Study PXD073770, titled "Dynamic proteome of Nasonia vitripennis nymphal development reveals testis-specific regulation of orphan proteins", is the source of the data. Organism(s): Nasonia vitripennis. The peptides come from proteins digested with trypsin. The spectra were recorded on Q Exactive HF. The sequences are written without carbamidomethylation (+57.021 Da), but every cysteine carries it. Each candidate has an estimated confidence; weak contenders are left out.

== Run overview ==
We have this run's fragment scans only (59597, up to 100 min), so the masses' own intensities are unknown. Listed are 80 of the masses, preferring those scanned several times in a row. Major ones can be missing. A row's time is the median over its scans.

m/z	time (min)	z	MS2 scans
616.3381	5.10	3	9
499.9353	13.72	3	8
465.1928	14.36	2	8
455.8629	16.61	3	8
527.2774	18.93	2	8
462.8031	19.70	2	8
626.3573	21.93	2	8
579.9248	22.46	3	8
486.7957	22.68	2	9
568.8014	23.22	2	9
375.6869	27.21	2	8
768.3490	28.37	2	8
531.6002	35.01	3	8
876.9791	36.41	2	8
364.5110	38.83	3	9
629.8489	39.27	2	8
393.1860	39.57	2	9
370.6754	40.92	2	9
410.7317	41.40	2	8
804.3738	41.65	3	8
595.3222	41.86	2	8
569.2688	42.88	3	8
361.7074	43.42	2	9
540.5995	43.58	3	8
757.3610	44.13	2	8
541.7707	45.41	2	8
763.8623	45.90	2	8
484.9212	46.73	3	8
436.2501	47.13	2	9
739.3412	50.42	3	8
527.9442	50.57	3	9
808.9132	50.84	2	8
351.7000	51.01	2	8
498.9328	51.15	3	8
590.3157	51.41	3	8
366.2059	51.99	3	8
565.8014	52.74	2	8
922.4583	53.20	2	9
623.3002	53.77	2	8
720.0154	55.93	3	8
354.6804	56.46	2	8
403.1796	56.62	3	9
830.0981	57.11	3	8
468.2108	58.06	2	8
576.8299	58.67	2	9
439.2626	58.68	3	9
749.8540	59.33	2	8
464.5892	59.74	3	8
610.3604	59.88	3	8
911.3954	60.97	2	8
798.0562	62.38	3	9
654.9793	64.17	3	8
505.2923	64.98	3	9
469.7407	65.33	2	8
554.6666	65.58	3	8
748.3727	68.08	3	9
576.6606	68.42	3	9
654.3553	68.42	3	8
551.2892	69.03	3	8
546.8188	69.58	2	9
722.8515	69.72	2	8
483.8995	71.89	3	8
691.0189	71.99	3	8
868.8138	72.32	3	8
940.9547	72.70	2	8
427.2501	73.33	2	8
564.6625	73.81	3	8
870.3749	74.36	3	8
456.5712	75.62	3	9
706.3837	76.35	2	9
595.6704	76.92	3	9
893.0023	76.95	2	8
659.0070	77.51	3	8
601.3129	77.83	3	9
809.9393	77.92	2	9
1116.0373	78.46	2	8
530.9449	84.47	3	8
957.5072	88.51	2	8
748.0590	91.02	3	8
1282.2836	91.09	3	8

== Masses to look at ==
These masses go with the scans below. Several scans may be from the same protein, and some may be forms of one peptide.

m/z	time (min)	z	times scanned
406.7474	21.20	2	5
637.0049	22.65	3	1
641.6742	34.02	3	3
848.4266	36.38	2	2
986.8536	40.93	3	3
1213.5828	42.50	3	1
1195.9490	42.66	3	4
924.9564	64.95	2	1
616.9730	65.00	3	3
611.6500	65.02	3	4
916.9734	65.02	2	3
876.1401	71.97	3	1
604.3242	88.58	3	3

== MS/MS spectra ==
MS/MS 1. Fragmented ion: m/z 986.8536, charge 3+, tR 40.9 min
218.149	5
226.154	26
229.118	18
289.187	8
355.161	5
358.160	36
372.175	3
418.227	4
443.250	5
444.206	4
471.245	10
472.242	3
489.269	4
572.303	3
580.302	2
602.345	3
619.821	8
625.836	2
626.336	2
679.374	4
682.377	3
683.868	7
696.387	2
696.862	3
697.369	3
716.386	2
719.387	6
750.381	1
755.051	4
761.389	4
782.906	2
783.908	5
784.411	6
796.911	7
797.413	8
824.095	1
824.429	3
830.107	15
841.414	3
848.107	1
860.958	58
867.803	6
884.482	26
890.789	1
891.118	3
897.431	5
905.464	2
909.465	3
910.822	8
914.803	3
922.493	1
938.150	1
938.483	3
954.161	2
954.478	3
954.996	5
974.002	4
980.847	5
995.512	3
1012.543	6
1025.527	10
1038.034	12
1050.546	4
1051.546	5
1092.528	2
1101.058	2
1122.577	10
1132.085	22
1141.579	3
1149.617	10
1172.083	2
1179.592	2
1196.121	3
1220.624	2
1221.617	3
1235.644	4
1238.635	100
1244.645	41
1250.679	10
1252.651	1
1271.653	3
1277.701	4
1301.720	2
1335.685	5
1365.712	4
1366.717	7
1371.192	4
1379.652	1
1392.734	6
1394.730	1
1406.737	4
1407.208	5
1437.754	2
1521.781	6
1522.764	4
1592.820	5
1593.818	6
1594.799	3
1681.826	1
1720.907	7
Ion assignments:
218.149,y(2) +AK
289.187,y(3) +A
418.227,y(4) +E
489.269,y(5) +A
602.345,y(6) +I
716.386,y(7) +N
884.482,y(9) +PA
1012.543,y(10) +Q
1141.579,y(11) +E
1238.635,y(12) +P
619.821,y(12) 2+
1366.717,y(13) +K
683.868,y(13) 2+
1437.754,y(14) +A
719.387,y(14) 2+
783.908,y(15) 2+ +E
1681.826,y(16) +D
841.414,y(16) 2+
905.464,y(17) 2+ +K
954.996,y(18) 2+ +V
1132.085,y(21) 2+ +PQE
1196.121,y(22) 2+ +K
1244.645,y(23) 2+ +P
867.803,y(24) 3+ +L
1365.712,y(25) 2+ +E
229.118,b(2) +VE
358.160,b(3) +E
471.245,b(4) +L
696.387,b(6) +PK
1050.546,b(9) +PQE
1149.617,b(10) +V
1277.701,b(11) +K
1392.734,b(12) +D
696.862,b(12) 2+
1521.781,b(13) +E
761.389,b(13) 2+
1592.820,b(14) +A
796.911,b(14) 2+
1720.907,b(15) +K
860.958,b(15) 2+
974.002,b(17) 2+ +PE
1038.034,b(18) 2+ +Q
1235.644,b(22) 2+
1335.685,b(24) 2+ +AE
1371.192,b(25) 2+ +A
1406.737,b(26) 2+ +A
472.242,y(5)-NH3
995.512,y(10)-NH3
1220.624,y(12)-H2O
1221.617,y(12)-NH3
679.374,b(6)-NH3
443.250,a(4)
980.847,parent-H2O 3+
226.154,internal-PK
355.161,internal-PQE
372.175,internal-EEL
444.206,internal-KDEA
697.369,b(12) 2+ isotope
784.411,y(15) 2+ isotope
797.413,b(14) 2+ isotope
1051.546,b(9) isotope
1593.818,b(14) isotope
Best match: VEELPKPQEVKDEAKPEQPANIAEAAK (confidence 99%)
From: Uncharacterized protein (A0A7M7IMA8)

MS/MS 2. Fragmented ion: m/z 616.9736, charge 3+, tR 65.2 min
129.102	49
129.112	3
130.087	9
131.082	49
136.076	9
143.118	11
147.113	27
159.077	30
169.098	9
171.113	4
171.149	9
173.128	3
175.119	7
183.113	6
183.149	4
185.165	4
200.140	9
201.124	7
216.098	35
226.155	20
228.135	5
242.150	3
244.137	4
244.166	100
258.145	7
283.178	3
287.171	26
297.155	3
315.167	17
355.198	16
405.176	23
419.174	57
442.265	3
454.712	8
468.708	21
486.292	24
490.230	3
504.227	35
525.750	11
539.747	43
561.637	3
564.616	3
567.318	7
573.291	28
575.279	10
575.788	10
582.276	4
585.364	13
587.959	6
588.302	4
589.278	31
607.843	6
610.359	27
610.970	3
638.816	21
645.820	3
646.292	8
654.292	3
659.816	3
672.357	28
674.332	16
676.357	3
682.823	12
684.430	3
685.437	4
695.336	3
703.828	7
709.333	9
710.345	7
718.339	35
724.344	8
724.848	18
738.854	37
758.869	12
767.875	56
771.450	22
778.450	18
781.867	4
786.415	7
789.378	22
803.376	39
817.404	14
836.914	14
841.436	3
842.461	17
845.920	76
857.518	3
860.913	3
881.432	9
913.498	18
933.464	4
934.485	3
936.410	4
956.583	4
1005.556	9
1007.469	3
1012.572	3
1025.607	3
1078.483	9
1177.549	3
Ion assignments:
147.113,y(1) +K
244.166,y(2) +P
573.291,y(5) +AEE
672.357,y(6) +V
842.461,y(8) +AV
913.498,y(9) +A
1012.572,y(10) +V
682.823,y(13) 2+ +GQE(+37.96)
718.339,y(14) 2+ +A
767.875,y(15) 2+ +V
817.404,y(16) 2+ +V
845.920,y(17) 2+ +G
881.432,y(18) 2+ +A
159.077,b(2) +SA
216.098,b(3) +G
315.167,b(4) +V
936.410,b(10)
1007.469,b(11) +A
1078.483,b(12) +A
1177.549,b(13) +V
129.102,y(1)-H2O
130.087,y(1)-NH3
226.155,y(2)-H2O
355.198,y(3)-H2O
709.333,y(14)-H2O 2+
758.869,y(15)-H2O 2+
836.914,y(17)-H2O 2+
297.155,b(4)-H2O
131.082,a(2)
287.171,a(4)
610.970,parent-H2O 3+
143.118,internal-VA-CO
171.113,internal-VA
228.135,internal-AGV
242.150,internal-VAA
Best match: SAGVVAGQEVAAVVAEEPK plus a potassium ion in place of a proton (+37.956 Da), site not determined (confidence 90%)
From: Uncharacterized protein (A0A7M7IMA8)

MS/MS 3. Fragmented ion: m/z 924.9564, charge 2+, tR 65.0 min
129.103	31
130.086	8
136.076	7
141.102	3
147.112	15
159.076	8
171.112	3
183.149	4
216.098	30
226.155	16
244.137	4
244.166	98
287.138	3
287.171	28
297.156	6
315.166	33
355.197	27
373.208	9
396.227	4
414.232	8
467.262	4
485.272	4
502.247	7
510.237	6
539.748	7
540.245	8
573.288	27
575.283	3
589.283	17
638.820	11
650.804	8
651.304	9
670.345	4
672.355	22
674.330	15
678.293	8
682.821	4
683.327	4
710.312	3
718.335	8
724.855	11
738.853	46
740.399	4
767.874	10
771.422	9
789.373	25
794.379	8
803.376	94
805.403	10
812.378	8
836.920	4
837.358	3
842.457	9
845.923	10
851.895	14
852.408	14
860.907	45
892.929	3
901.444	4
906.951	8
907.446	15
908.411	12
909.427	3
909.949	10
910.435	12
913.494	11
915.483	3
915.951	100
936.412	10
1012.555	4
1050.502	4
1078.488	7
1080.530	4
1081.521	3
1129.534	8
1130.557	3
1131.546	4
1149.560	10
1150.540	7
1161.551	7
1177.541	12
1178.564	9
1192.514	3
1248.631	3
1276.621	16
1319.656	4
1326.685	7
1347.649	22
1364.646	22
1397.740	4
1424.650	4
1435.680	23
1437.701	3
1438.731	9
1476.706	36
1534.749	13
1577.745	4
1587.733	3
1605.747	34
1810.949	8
Same neutral mass as scan 2, in a different charge state and at about the same time. A modification may sit on another residue here, which would move the fragments between the two sites. Recurring here: scan 2's y(6), y(8), y(9), y(10), y(13) 2+, y(14) 2+, y(15) 2+ and y(17) 2+.
Ion assignments:
147.112,y(1) +K
244.166,y(2) +P
373.208,y(3) +E
502.247,y(4) +E
573.288,y(5) +A
672.355,y(6) +V
771.422,y(7) +V
842.457,y(8) +A
913.494,y(9) +A
1012.555,y(10) +V
1364.646,y(13) +GQE(+37.95)
682.821,y(13) 2+
1435.680,y(14) +A
718.335,y(14) 2+
1534.749,y(15) +V
767.874,y(15) 2+
845.923,y(17) 2+ +GV
159.076,b(2) +SA
216.098,b(3) +G
315.166,b(4) +V
414.232,b(5) +V
485.272,b(6) +A
670.345,b(8) +GQ
837.358,b(9) +E(+37.95)
936.412,b(10) +V
1078.488,b(12) +AA
1177.541,b(13) +V
1276.621,b(14) +V
1347.649,b(15) +A
1476.706,b(16) +E
1605.747,b(17) +E
129.103,y(1)-H2O
130.086,y(1)-NH3
226.155,y(2)-H2O
355.197,y(3)-H2O
1161.551,y(11)-H2O
836.920,y(17)-H2O 2+
297.156,b(4)-H2O
396.227,b(5)-H2O
467.262,b(6)-H2O
1587.733,b(17)-H2O
287.171,a(4)
908.411,a(10)
1149.560,a(13)
1248.631,a(14)
1319.656,a(15)
1577.745,a(17)
915.951,parent-H2O 2+
171.112,internal-VA
683.327,y(13) 2+ isotope
Best match: SAGVVAGQEVAAVVAEEPK with a calcium ion in place of two protons (+37.947 Da) (unlocalised) (confidence 90%)
From: Uncharacterized protein (A0A7M7IMA8)

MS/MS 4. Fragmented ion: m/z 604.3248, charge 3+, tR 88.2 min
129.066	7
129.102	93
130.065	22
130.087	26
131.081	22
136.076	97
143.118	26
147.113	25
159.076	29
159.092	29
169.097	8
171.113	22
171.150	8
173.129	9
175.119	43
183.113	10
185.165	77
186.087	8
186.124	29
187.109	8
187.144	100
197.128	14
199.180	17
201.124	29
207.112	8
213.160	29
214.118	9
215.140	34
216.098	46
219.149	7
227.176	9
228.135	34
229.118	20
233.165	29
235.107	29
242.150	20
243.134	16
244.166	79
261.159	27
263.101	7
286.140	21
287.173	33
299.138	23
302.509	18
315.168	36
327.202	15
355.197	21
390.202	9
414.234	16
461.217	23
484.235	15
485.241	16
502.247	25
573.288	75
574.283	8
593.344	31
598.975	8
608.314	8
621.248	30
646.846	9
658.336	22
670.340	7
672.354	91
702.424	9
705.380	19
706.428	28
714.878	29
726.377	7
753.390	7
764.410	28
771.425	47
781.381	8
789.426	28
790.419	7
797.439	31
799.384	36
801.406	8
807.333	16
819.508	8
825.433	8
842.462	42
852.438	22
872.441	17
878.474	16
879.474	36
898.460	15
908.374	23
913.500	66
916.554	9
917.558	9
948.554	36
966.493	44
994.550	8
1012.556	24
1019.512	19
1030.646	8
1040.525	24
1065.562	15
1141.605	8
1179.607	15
Compared with scan 3, this peptide measures about 37.95 Da lighter. The peaks in common include that scan's y(2), y(4), y(5), y(6), y(7), y(8), y(9) and y(10). Shifted by that mass: that scan's b(10) to 898.460, b(12) to 1040.525.
Ion assignments:
147.113,y(1) +K
244.166,y(2) +P
187.109,y(3) 2+ +E
502.247,y(4) +E
573.288,y(5) +A
672.354,y(6) +V
771.425,y(7) +V
842.462,y(8) +A
913.500,y(9) +A
1012.556,y(10) +V
1141.605,y(11) +E
159.076,b(2) +SA
216.098,b(3) +G
315.168,b(4) +V
414.234,b(5) +V
670.340,b(8) +AGQ
799.384,b(9) +E
898.460,b(10) +V
1040.525,b(12) +AA
129.102,y(1)-H2O
130.087,y(1)-NH3
355.197,y(3)-H2O
484.235,y(4)-H2O
825.433,y(8)-NH3
994.550,y(10)-H2O
789.426,y(16)-H2O 2+
781.381,b(9)-H2O
131.081,a(2)
287.173,a(4)
228.135,internal-AGV
242.150,internal-VAA
327.202,internal-AGVV
Best match: SAGVVAGQEVAAVVAEEPK (confidence 99%)
From: Uncharacterized protein (A0A7M7IMA8)
Probably co-isolated: FLELLGITFR [z=2] - y(1) 175.119, b(2) 261.159, b(3) 390.202, y(5) 593.344, y(6) 706.428, y(7) 819.508, y(8) 948.554

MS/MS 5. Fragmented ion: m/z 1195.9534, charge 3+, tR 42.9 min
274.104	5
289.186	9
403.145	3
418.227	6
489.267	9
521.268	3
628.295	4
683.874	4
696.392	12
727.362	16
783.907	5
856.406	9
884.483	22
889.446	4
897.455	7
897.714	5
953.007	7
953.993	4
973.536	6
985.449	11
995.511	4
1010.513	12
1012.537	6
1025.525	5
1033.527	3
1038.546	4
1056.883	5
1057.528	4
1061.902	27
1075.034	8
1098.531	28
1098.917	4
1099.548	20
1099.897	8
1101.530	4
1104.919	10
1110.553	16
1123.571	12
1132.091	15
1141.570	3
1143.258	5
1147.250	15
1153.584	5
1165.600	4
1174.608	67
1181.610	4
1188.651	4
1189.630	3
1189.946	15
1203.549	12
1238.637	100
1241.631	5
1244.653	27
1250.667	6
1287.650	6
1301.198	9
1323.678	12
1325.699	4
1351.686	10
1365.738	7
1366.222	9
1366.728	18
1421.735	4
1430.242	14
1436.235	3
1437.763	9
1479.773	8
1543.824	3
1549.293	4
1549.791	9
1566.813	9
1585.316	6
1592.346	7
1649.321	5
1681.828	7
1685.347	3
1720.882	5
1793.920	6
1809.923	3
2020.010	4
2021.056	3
Compared with scan 1, this peptide measures about 627.30 Da heavier. Recurring here: scan 1's y(13), y(13) 2+, y(14), y(15) 2+, y(16), y(21) 2+, y(23) 2+ and y(25) 2+. Moved by the same mass: that scan's b(2) to 856.406 (b(8) here), b(3) to 985.449 (b(9) here), b(4) to 1098.531 (b(10) here), b(6) to 1323.678 (b(12) here), b(12) to 2020.010 (b(18) here).
Ion assignments:
289.186,y(3) +AAK
418.227,y(4) +E
489.267,y(5) +A
884.483,y(9)
1012.537,y(10) +Q
1141.570,y(11) +E
1238.637,y(12) +P
1366.728,y(13) +K
683.874,y(13) 2+
1437.763,y(14) +A
1566.813,y(15) +E
783.907,y(15) 2+
1681.828,y(16) +D
1809.923,y(17) +K
1132.091,y(21) 2+
1244.653,y(23) 2+ +PK
1301.198,y(24) 2+ +L
1365.738,y(25) 2+ +E
1430.242,y(26) 2+ +E
1479.773,y(27) 2+ +V
1543.824,y(28) 2+ +K
1592.346,y(29) 2+ +P
1104.919,y(30) 3+ +E
1143.258,y(31) 3+ +D
274.104,b(3) +SAD
403.145,b(4) +E
628.295,b(6) +PK
727.362,b(7) +V
856.406,b(8) +E
985.449,b(9) +E
1098.531,b(10) +L
1323.678,b(12) +PK
953.007,b(17) 2+
2020.010,b(18) +D
1010.513,b(18) 2+
1075.034,b(19) 2+ +E
1110.553,b(20) 2+ +A
1174.608,b(21) 2+ +K
1287.650,b(23) 2+ +PE
1351.686,b(24) 2+ +Q
1549.293,b(28) 2+
1649.321,b(30) 2+ +AE
995.511,y(10)-NH3
1123.571,y(11)-H2O
1549.791,y(15)-NH3
1421.735,y(26)-NH3 2+
1165.600,b(21)-H2O 2+
1189.946,parent-H2O 3+
696.392,internal-PKVEEL
Best match: SADEPKVEELPKPQEVKDEAKPEQPANIAEAAK (confidence 99%)
From: Uncharacterized protein (A0A7M7IMA8)

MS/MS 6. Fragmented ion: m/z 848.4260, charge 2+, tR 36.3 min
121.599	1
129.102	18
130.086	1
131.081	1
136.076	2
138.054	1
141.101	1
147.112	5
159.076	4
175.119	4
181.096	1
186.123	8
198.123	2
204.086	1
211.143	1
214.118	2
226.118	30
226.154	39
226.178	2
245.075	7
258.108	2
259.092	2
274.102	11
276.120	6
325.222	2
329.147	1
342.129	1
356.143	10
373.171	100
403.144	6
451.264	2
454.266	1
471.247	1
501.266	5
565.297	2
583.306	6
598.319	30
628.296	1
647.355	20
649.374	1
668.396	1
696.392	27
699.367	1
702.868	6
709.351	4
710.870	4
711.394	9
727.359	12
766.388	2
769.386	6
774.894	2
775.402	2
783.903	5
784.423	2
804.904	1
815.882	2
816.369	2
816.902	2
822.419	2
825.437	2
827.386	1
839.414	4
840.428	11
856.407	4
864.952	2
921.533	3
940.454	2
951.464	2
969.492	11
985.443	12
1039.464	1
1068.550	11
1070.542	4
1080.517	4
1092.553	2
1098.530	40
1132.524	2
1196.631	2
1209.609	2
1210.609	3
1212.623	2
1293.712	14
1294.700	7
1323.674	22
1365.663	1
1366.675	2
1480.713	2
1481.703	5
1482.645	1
Relative to scan 5, this peptide measures about 1890.00 Da lighter. Shared peaks include scan 5's b(3), b(4), b(6), b(7), b(8), b(9), b(10) and b(12). Shifted by that mass, divided by the ion's charge: scan 5's y(29) 2+ to 647.355 (y(11) 2+ here).
Ion assignments:
276.120,y(2) +QE
373.171,y(3) +P
501.266,y(4) +K
598.319,y(5) +P
711.394,y(6) +L
969.492,y(8) +EE
1068.550,y(9) +V
1196.631,y(10) +K
1293.712,y(11) +P
647.355,y(11) 2+
769.386,y(13) 2+ +DE
804.904,y(14) 2+ +A
159.076,b(2) +SA
274.102,b(3) +D
403.144,b(4) +E
628.296,b(6) +PK
727.359,b(7) +V
856.407,b(8) +E
985.443,b(9) +E
1098.530,b(10) +L
1323.674,b(12) +PK
710.870,b(13) 2+ +P
774.894,b(14) 2+ +Q
258.108,y(2)-H2O
259.092,y(2)-NH3
356.143,y(3)-NH3
951.464,y(8)-H2O
702.868,y(12)-H2O 2+
709.351,b(7)-H2O
1080.517,b(10)-H2O
766.388,b(14)-NH3 2+
131.081,a(2)
699.367,a(7)
839.414,parent-H2O 2+
198.123,internal-PQ-CO
211.143,internal-LP
226.118,internal-PQ
226.154,internal-PK
245.075,internal-DE
325.222,internal-PKV
342.129,internal-DEP
451.264,internal-PKPQ
454.266,internal-EPKV
471.247,internal-VEEL
583.306,internal-PKVEE
696.392,internal-PKVEEL
775.402,b(14) 2+ isotope
Best match: SADEPKVEELPKPQE (confidence 99%)
From: Uncharacterized protein (A0A7M7IMA8)

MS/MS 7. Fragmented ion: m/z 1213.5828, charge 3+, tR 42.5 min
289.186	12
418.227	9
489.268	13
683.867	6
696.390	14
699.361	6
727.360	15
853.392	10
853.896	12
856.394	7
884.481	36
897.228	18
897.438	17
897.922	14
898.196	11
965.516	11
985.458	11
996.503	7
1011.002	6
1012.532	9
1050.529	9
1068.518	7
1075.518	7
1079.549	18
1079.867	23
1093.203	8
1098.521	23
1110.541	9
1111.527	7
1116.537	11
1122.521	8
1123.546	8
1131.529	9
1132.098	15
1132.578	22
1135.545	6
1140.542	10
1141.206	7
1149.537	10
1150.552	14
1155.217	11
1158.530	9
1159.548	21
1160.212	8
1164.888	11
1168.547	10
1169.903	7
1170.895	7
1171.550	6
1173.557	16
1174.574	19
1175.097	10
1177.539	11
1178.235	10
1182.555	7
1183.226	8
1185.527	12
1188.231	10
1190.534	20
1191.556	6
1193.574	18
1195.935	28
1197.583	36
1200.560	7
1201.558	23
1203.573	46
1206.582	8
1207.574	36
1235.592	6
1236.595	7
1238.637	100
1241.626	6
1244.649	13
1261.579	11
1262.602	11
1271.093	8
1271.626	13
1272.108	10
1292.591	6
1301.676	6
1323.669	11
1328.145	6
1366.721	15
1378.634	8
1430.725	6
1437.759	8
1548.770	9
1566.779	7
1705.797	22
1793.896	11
Ion assignments:
289.186,y(3) +AAK
418.227,y(4) +E
489.268,y(5) +A
884.481,y(9)
1012.532,y(10) +Q
1238.637,y(12) +PE
1366.721,y(13) +K
683.867,y(13) 2+
1437.759,y(14) +A
1566.779,y(15) +E
1158.530,y(21) 2+
1271.093,y(23) 2+ +PK
727.360,b(7)
856.394,b(8) +E
985.458,b(9) +E
1098.521,b(10) +L
1323.669,b(12) +PK
1548.770,b(14) +PQ
699.361,y(7)-NH3
1123.546,y(11)-H2O
1149.537,y(21)-H2O 2+
1262.602,y(23)-NH3 2+
1207.574,parent-H2O 3+
696.390,internal-PKVEEL
Best match: SADEPKVEELPKPQEVKDEAKPEQPANIAEAAK with an iron(III) ion in place of three protons (+52.911 Da) (unlocalised) (confidence 40%)
From: Uncharacterized protein (A0A7M7IMA8), if the peptide is right

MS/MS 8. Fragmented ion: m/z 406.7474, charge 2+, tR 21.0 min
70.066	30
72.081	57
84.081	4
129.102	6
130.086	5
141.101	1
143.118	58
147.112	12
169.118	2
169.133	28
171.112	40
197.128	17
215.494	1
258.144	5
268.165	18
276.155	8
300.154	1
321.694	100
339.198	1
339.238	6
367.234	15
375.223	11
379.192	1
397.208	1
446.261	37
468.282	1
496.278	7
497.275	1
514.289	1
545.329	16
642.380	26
Ion assignments:
147.112,y(1) +K
276.155,y(2) +E
375.223,y(3) +V
446.261,y(4) +A
545.329,y(5) +V
642.380,y(6) +P
321.694,y(6) 2+
171.112,b(2) +VA
268.165,b(3) +P
367.234,b(4) +V
129.102,y(1)-H2O
130.086,y(1)-NH3
258.144,y(2)-H2O
143.118,a(2)
339.238,a(4)
169.133,internal-PV-CO
197.128,internal-PV
300.154,internal-AVE
496.278,internal-PVAVE
70.066,imm P
72.081,imm V
84.081,imm K-NH3
Best match: VAPVAVEK (confidence 99%)
From: Uncharacterized protein (A0A7M7IMA8)

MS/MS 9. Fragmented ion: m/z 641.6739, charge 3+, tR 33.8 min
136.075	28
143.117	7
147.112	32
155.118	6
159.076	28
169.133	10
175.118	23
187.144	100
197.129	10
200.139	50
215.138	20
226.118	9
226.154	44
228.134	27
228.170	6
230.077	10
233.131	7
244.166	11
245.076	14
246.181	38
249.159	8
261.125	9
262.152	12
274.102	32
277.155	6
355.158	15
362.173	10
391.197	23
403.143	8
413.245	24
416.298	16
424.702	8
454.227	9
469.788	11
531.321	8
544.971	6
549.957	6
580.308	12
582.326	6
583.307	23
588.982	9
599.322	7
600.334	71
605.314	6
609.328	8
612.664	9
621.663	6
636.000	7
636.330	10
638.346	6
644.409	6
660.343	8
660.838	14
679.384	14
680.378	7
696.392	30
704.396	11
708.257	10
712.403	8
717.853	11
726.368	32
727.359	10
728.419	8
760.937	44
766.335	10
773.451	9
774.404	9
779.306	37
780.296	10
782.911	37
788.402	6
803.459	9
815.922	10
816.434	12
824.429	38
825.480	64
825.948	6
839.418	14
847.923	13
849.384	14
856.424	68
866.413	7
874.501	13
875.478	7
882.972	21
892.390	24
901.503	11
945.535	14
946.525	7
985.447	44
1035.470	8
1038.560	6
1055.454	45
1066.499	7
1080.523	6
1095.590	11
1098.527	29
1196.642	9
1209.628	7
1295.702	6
Compared with scan 6, this peptide measures about 227.16 Da heavier. The peaks in common include scan 6's b(2), b(3), b(4), b(7), b(9) and b(10). Shifted by that mass: that scan's y(3) to 600.334 (y(5) here), y(4) to 728.419 (y(6) here), y(5) to 825.480 (y(7) here), y(8) to 1196.642 (y(10) here), y(9) to 1295.702 (y(11) here).
Ion assignments:
147.112,y(1) +K
246.181,y(2) +V
600.334,y(5) +PQE
728.419,y(6) +K
825.480,y(7) +P
413.245,y(7) 2+
469.788,y(8) 2+ +L
1196.642,y(10) +EE
1295.702,y(11) +V
712.403,y(12) 2+ +K
760.937,y(13) 2+ +P
882.972,y(15) 2+ +DE
588.982,y(15) 3+
612.664,y(16) 3+ +A
159.076,b(2) +SA
274.102,b(3) +D
403.143,b(4) +E
727.359,b(7) +PKV
985.447,b(9) +EE
1098.527,b(10) +L
839.418,b(15) 2+
228.170,y(2)-H2O
582.326,y(5)-H2O
583.307,y(5)-NH3
1080.523,b(10)-H2O
636.000,parent-NH3 3+
355.158,internal-PQE
454.227,internal-PQEV
580.308,internal-PKPQE
696.392,internal-PKVEEL
636.330,parent-NH3 3+ isotope
Best match: SADEPKVEELPKPQEVK (confidence 99%)
From: Uncharacterized protein (A0A7M7IMA8)

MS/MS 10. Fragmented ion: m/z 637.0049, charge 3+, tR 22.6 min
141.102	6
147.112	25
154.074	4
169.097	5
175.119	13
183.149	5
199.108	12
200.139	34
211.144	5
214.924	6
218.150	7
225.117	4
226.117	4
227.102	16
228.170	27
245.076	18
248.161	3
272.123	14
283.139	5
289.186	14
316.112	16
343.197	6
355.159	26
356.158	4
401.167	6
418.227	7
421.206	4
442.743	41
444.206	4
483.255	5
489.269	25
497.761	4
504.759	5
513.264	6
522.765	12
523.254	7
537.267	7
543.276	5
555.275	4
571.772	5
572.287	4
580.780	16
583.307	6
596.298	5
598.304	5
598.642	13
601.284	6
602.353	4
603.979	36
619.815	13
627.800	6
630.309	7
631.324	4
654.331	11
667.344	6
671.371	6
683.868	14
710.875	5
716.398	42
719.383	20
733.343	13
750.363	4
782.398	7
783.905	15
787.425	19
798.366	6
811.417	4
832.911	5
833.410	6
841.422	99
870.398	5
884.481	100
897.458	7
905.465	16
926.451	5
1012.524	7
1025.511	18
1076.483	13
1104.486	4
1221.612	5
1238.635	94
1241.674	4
Compared with scan 1, the neutral mass is about 1049.55 Da lighter. The peaks in common include scan 1's y(10), y(12), y(12) 2+, y(13) 2+, y(14) 2+, y(15) 2+, y(16) 2+ and y(17) 2+. Shifted by that mass, divided by the ion's charge: scan 1's b(12) to 343.197 (b(3) here), b(14) to 543.276 (b(5) here), b(15) to 671.371 (b(6) here), b(18) 2+ to 513.264 (b(9) 2+ here), b(22) 2+ to 710.875 (b(13) 2+ here).
Ion assignments:
147.112,y(1) +K
218.150,y(2) +A
289.186,y(3) +A
418.227,y(4) +E
489.269,y(5) +A
602.353,y(6) +I
716.398,y(7) +N
787.425,y(8) +A
884.481,y(9) +P
442.743,y(9) 2+
1012.524,y(10) +Q
1238.635,y(12) +PE
619.815,y(12) 2+
683.868,y(13) 2+ +K
719.383,y(14) 2+ +A
783.905,y(15) 2+ +E
841.422,y(16) 2+ +D
905.465,y(17) 2+ +K
603.979,y(17) 3+
228.170,b(2) +VK
343.197,b(3) +D
543.276,b(5) +EA
671.371,b(6) +K
897.458,b(8) +PE
1025.511,b(9) +Q
513.264,b(9) 2+
654.331,b(12) 2+ +PAN
710.875,b(13) 2+ +I
200.139,y(2)-H2O
497.761,y(10)-H2O 2+
1221.612,y(12)-NH3
832.911,y(16)-NH3 2+
211.144,b(2)-NH3
504.759,b(9)-NH3 2+
631.324,parent-NH3 3+
141.102,internal-PA-CO
169.097,internal-PA
199.108,internal-PE-CO
226.117,internal-QP
227.102,internal-PE
245.076,internal-DE
272.123,internal-AEA
283.139,internal-PAN
316.112,internal-DEA
355.159,internal-PEQ
444.206,internal-KDEA
483.255,internal-KPEQ
596.298,internal-PANIAE
833.410,y(16)-NH3 2+ isotope
Best match: VKDEAKPEQPANIAEAAK (confidence 99%)
From: Uncharacterized protein (A0A7M7IMA8)

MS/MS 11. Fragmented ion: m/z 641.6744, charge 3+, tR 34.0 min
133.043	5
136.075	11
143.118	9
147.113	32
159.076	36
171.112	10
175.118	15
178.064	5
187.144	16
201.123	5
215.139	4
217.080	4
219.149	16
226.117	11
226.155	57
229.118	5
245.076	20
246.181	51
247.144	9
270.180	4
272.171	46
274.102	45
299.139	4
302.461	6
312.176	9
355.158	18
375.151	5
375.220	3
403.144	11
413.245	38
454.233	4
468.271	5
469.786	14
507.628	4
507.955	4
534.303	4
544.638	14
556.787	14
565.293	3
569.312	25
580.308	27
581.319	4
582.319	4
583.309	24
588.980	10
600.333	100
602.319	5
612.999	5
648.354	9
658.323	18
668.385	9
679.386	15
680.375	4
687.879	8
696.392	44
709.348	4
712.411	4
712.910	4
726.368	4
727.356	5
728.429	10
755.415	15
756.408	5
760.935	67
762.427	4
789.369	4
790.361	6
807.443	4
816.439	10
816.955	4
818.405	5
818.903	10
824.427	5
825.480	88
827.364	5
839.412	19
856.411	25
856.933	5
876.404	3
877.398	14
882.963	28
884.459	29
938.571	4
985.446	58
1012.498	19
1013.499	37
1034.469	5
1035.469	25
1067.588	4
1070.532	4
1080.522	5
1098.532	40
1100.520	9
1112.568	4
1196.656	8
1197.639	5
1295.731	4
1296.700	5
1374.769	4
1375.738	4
The same precursor as scan 9 and at about the same time. The peaks in common include scan 9's y(7), y(7) 2+, y(8) 2+, y(10), y(12) 2+, y(13) 2+, y(15) 2+ and y(15) 3+.
Ion assignments:
147.113,y(1) +K
246.181,y(2) +V
375.220,y(3) +E
600.333,y(5) +PQ
728.429,y(6) +K
825.480,y(7) +P
413.245,y(7) 2+
938.571,y(8) +L
469.786,y(8) 2+
534.303,y(9) 2+ +E
1196.656,y(10) +E
1295.731,y(11) +V
648.354,y(11) 2+
712.411,y(12) 2+ +K
760.935,y(13) 2+ +P
882.963,y(15) 2+ +DE
588.980,y(15) 3+
159.076,b(2) +SA
274.102,b(3) +D
403.144,b(4) +E
727.356,b(7) +PKV
856.411,b(8) +E
985.446,b(9) +E
1098.532,b(10) +L
839.412,b(15) 2+
582.319,y(5)-H2O
583.309,y(5)-NH3
816.955,y(14)-NH3 2+
709.348,b(7)-H2O
1080.522,b(10)-H2O
375.151,a(4)
1070.532,a(10)
201.123,internal-VE-CO
217.080,internal-DE-CO
226.117,internal-PQ
226.155,internal-PK
229.118,internal-VE
245.076,internal-DE
355.158,internal-PQE
580.308,internal-PKPQE
696.392,internal-PKVEEL
712.910,y(12) 2+ isotope
Best match: SADEPKVEELPKPQEVK (confidence 99%)
From: Uncharacterized protein (A0A7M7IMA8)

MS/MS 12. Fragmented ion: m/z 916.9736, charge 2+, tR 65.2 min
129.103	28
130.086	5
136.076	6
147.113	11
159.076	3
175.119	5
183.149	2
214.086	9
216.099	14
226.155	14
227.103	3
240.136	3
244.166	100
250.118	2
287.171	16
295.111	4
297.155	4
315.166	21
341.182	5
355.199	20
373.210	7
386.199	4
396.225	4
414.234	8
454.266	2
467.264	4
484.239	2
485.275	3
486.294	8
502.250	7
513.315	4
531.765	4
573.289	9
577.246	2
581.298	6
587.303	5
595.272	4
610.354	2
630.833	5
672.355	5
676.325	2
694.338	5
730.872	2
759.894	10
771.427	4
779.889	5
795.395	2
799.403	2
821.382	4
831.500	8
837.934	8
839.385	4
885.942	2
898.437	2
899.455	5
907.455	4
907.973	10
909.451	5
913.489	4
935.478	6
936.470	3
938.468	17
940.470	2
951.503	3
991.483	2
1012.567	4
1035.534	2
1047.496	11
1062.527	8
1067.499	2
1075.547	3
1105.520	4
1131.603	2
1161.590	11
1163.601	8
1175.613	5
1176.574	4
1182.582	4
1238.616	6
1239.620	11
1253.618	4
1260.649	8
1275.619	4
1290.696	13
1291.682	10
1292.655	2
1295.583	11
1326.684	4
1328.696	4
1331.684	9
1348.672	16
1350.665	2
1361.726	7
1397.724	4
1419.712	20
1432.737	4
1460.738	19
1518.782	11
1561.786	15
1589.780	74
Compared with scan 4, this peptide measures about 21.98 Da heavier. Shared peaks include that scan's y(1), y(2), y(4), y(5), y(6), y(7), y(9) and y(10). Moved by the same mass: that scan's b(9) to 821.382, b(12) to 1062.527, y(11) to 1163.601.
Ion assignments:
147.113,y(1) +K
244.166,y(2) +P
373.210,y(3) +E
502.250,y(4) +E
573.289,y(5) +A
672.355,y(6) +V
771.427,y(7) +V
913.489,y(9) +AA
1012.567,y(10) +V
1163.601,y(11) +E(+21.98)
1348.672,y(13) +GQ
1419.712,y(14) +A
1518.782,y(15) +V
759.894,y(15) 2+
837.934,y(17) 2+ +GV
159.076,b(2) +SA
216.099,b(3) +G
315.166,b(4) +V
414.234,b(5) +V
485.275,b(6) +A
821.382,b(9) +GQE(+21.98)
991.483,b(11) +VA
1062.527,b(12) +A
1161.590,b(13) +V
1260.649,b(14) +V
1331.684,b(15) +A
1460.738,b(16) +E
1589.780,b(17) +E
129.103,y(1)-H2O
130.086,y(1)-NH3
226.155,y(2)-H2O
355.199,y(3)-H2O
484.239,y(4)-H2O
297.155,b(4)-H2O
396.225,b(5)-H2O
467.264,b(6)-H2O
287.171,a(4)
1432.737,a(16)
1561.786,a(17)
907.973,parent-H2O 2+
227.103,internal-EP
Best match: SAGVVAGQEVAAVVAEEPK plus a sodium ion in place of a proton (+21.982 Da), site not determined (confidence 90%)
From: Uncharacterized protein (A0A7M7IMA8)

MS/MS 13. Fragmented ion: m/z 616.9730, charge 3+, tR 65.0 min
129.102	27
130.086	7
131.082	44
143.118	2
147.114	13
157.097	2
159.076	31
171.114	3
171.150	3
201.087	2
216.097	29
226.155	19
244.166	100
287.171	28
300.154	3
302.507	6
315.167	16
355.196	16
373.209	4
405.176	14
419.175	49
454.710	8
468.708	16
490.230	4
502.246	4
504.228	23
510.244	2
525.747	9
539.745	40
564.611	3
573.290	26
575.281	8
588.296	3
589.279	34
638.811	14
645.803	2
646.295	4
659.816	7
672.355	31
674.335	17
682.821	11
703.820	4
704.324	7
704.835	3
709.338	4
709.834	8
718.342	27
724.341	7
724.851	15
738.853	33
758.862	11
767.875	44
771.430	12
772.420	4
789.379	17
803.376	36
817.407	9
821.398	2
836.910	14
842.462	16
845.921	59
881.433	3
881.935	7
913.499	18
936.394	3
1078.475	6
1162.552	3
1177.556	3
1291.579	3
The same neutral mass as scan 3, in a different charge state and at about the same time. Recurring here: scan 3's y(6), y(7), y(8), y(9), y(13) 2+, y(14) 2+, y(15) 2+ and y(17) 2+.
Ion assignments:
147.114,y(1) +K
244.166,y(2) +P
373.209,y(3) +E
502.246,y(4) +E
573.290,y(5) +A
672.355,y(6) +V
771.430,y(7) +V
842.462,y(8) +A
913.499,y(9) +A
682.821,y(13) 2+
718.342,y(14) 2+ +A
767.875,y(15) 2+ +V
817.407,y(16) 2+ +V
845.921,y(17) 2+ +G
881.433,y(18) 2+ +A
159.076,b(2) +SA
216.097,b(3) +G
315.167,b(4) +V
1078.475,b(12)
1177.556,b(13) +V
129.102,y(1)-H2O
130.086,y(1)-NH3
226.155,y(2)-H2O
355.196,y(3)-H2O
645.803,y(12)-NH3 2+
709.338,y(14)-H2O 2+
709.834,y(14)-NH3 2+
758.862,y(15)-H2O 2+
836.910,y(17)-H2O 2+
131.082,a(2)
287.171,a(4)
143.118,internal-VA-CO
157.097,internal-GV
171.114,internal-VA
201.087,internal-AE
300.154,internal-VAE
Best match: SAGVVAGQEVAAVVAEEPK with a calcium ion in place of two protons (+37.947 Da); the site is not settled (confidence 90%)
From: Uncharacterized protein (A0A7M7IMA8)

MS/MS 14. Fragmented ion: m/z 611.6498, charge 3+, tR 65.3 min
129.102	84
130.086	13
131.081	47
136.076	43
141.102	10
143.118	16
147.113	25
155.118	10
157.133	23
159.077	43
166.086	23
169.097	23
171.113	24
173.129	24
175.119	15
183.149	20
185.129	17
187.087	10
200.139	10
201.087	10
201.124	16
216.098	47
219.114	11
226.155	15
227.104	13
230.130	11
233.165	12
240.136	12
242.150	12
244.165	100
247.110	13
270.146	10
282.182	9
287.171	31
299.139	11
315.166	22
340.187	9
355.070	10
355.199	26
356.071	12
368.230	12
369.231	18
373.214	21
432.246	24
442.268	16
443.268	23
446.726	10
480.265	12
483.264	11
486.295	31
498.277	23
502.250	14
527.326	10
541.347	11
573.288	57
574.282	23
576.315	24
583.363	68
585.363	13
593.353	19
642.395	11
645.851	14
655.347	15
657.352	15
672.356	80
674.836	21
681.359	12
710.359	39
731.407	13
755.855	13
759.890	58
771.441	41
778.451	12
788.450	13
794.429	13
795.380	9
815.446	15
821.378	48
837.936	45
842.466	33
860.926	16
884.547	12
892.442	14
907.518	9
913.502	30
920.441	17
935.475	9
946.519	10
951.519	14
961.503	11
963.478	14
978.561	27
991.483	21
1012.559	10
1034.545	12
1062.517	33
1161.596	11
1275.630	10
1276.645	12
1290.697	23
Same neutral mass as scan 12, at another charge and at about the same time. Shared peaks include that scan's y(2), y(4), y(5), y(6), y(9), y(10), y(15) 2+ and y(17) 2+.
Ion assignments:
147.113,y(1) +K
244.165,y(2) +P
502.250,y(4) +EE
573.288,y(5) +A
672.356,y(6) +V
842.466,y(8) +AV
913.502,y(9) +A
1012.559,y(10) +V
674.836,y(13) 2+ +GQE(+21.98)
710.359,y(14) 2+ +A
759.890,y(15) 2+ +V
837.936,y(17) 2+ +GV
159.077,b(2) +SA
216.098,b(3) +G
315.166,b(4) +V
821.378,b(9)
920.441,b(10) +V
991.483,b(11) +A
1062.517,b(12) +A
1161.596,b(13) +V
129.102,y(1)-H2O
130.086,y(1)-NH3
226.155,y(2)-H2O
355.199,y(3)-H2O
498.277,y(10)-NH3 2+
131.081,a(2)
287.171,a(4)
143.118,internal-VA-CO
171.113,internal-VA
201.087,internal-AE
227.104,internal-EP
242.150,internal-VAA
Best match: SAGVVAGQEVAAVVAEEPK plus a sodium ion in place of a proton (+21.982 Da), site not determined (confidence 90%)
From: Uncharacterized protein (A0A7M7IMA8)

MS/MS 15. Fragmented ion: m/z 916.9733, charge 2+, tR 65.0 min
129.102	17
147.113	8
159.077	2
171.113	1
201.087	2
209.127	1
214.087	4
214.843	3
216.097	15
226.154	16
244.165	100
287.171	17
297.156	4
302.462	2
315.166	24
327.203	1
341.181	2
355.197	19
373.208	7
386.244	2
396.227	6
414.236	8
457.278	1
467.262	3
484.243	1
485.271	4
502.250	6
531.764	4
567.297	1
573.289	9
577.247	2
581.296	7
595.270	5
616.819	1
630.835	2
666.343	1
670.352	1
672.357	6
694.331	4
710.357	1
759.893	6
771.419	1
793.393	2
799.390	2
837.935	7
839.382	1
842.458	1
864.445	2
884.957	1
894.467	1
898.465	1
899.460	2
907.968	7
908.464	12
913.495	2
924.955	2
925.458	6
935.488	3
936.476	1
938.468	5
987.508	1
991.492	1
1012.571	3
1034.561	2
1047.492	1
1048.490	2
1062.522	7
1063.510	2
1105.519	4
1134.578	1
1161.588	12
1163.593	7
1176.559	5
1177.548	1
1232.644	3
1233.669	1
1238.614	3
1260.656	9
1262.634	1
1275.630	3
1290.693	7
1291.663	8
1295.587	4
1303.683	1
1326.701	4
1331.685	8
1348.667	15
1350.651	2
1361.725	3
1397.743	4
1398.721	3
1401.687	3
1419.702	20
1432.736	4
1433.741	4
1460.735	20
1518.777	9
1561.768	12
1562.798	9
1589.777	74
Same neutral mass and time as scan 12, whose y(9), y(10), y(11), y(13), y(14), y(15), y(15) 2+ and y(17) 2+ are here too. So it is probably the same peptide, although on its own this scan gives no match.
Ion assignments: none
Best match: unknown

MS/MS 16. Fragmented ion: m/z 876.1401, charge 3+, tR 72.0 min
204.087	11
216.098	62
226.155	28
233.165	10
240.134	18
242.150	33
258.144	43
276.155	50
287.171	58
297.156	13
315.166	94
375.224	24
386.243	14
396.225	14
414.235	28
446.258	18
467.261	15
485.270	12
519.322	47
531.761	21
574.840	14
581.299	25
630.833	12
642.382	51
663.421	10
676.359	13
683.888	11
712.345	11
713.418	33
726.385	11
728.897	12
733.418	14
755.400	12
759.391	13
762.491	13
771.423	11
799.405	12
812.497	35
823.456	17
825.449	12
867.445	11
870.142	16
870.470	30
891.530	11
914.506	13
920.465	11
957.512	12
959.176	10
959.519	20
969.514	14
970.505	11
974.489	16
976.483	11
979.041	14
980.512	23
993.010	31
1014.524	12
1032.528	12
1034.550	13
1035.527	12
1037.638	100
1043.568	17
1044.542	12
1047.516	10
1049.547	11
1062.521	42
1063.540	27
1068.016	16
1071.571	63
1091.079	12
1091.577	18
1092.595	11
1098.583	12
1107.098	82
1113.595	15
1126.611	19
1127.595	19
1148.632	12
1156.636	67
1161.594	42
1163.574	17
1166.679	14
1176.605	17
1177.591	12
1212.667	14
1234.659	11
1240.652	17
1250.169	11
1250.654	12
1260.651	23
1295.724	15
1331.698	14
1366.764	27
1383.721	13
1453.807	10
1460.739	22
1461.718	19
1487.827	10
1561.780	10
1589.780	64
Ion assignments: none
Best match: unknown

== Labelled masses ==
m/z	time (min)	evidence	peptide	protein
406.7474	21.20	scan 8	VAPVAVEK	Uncharacterized protein (A0A7M7IMA8)
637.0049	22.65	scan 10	VKDEAKPEQPANIAEAAK	Uncharacterized protein (A0A7M7IMA8)
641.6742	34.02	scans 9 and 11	SADEPKVEELPKPQEVK	Uncharacterized protein (A0A7M7IMA8)
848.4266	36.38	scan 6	SADEPKVEELPKPQE	Uncharacterized protein (A0A7M7IMA8)
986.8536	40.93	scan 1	VEELPKPQEVKDEAKPEQPANIAEAAK	Uncharacterized protein (A0A7M7IMA8)
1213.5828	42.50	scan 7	SADEPKVEELPKPQEVKDEAKPEQPANIAEAAK + an iron(III) ion in place of three protons (+52.911 Da) (site open) (only a guess)	Uncharacterized protein (A0A7M7IMA8), if the peptide is right
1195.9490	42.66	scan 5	SADEPKVEELPKPQEVKDEAKPEQPANIAEAAK	Uncharacterized protein (A0A7M7IMA8)
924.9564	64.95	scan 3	SAGVVAGQEVAAVVAEEPK with a calcium ion in place of two protons (+37.947 Da) (unlocalised)	Uncharacterized protein (A0A7M7IMA8)
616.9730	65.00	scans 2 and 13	SAGVVAGQEVAAVVAEEPK with a calcium ion in place of two protons (+37.947 Da) (unlocalised)	Uncharacterized protein (A0A7M7IMA8)
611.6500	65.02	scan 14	SAGVVAGQEVAAVVAEEPK and a sodium ion in place of a proton (+21.982 Da), position not fixed by the fragments	Uncharacterized protein (A0A7M7IMA8)
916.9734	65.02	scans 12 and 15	SAGVVAGQEVAAVVAEEPK, carrying a sodium ion in place of a proton (+21.982 Da) at an undetermined site	Uncharacterized protein (A0A7M7IMA8)
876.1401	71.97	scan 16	unlabelled	-
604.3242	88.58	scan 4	SAGVVAGQEVAAVVAEEPK	Uncharacterized protein (A0A7M7IMA8)

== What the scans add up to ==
- Scans 1, 2, 3, 4, 5, 6, 8, 9, 10, 11, 12, 13 and 14: 7 peptides of Uncharacterized protein (A0A7M7IMA8). These scans cover residues 364-390 and 394-426 of its 524 residues. Scan 7 may belong here too.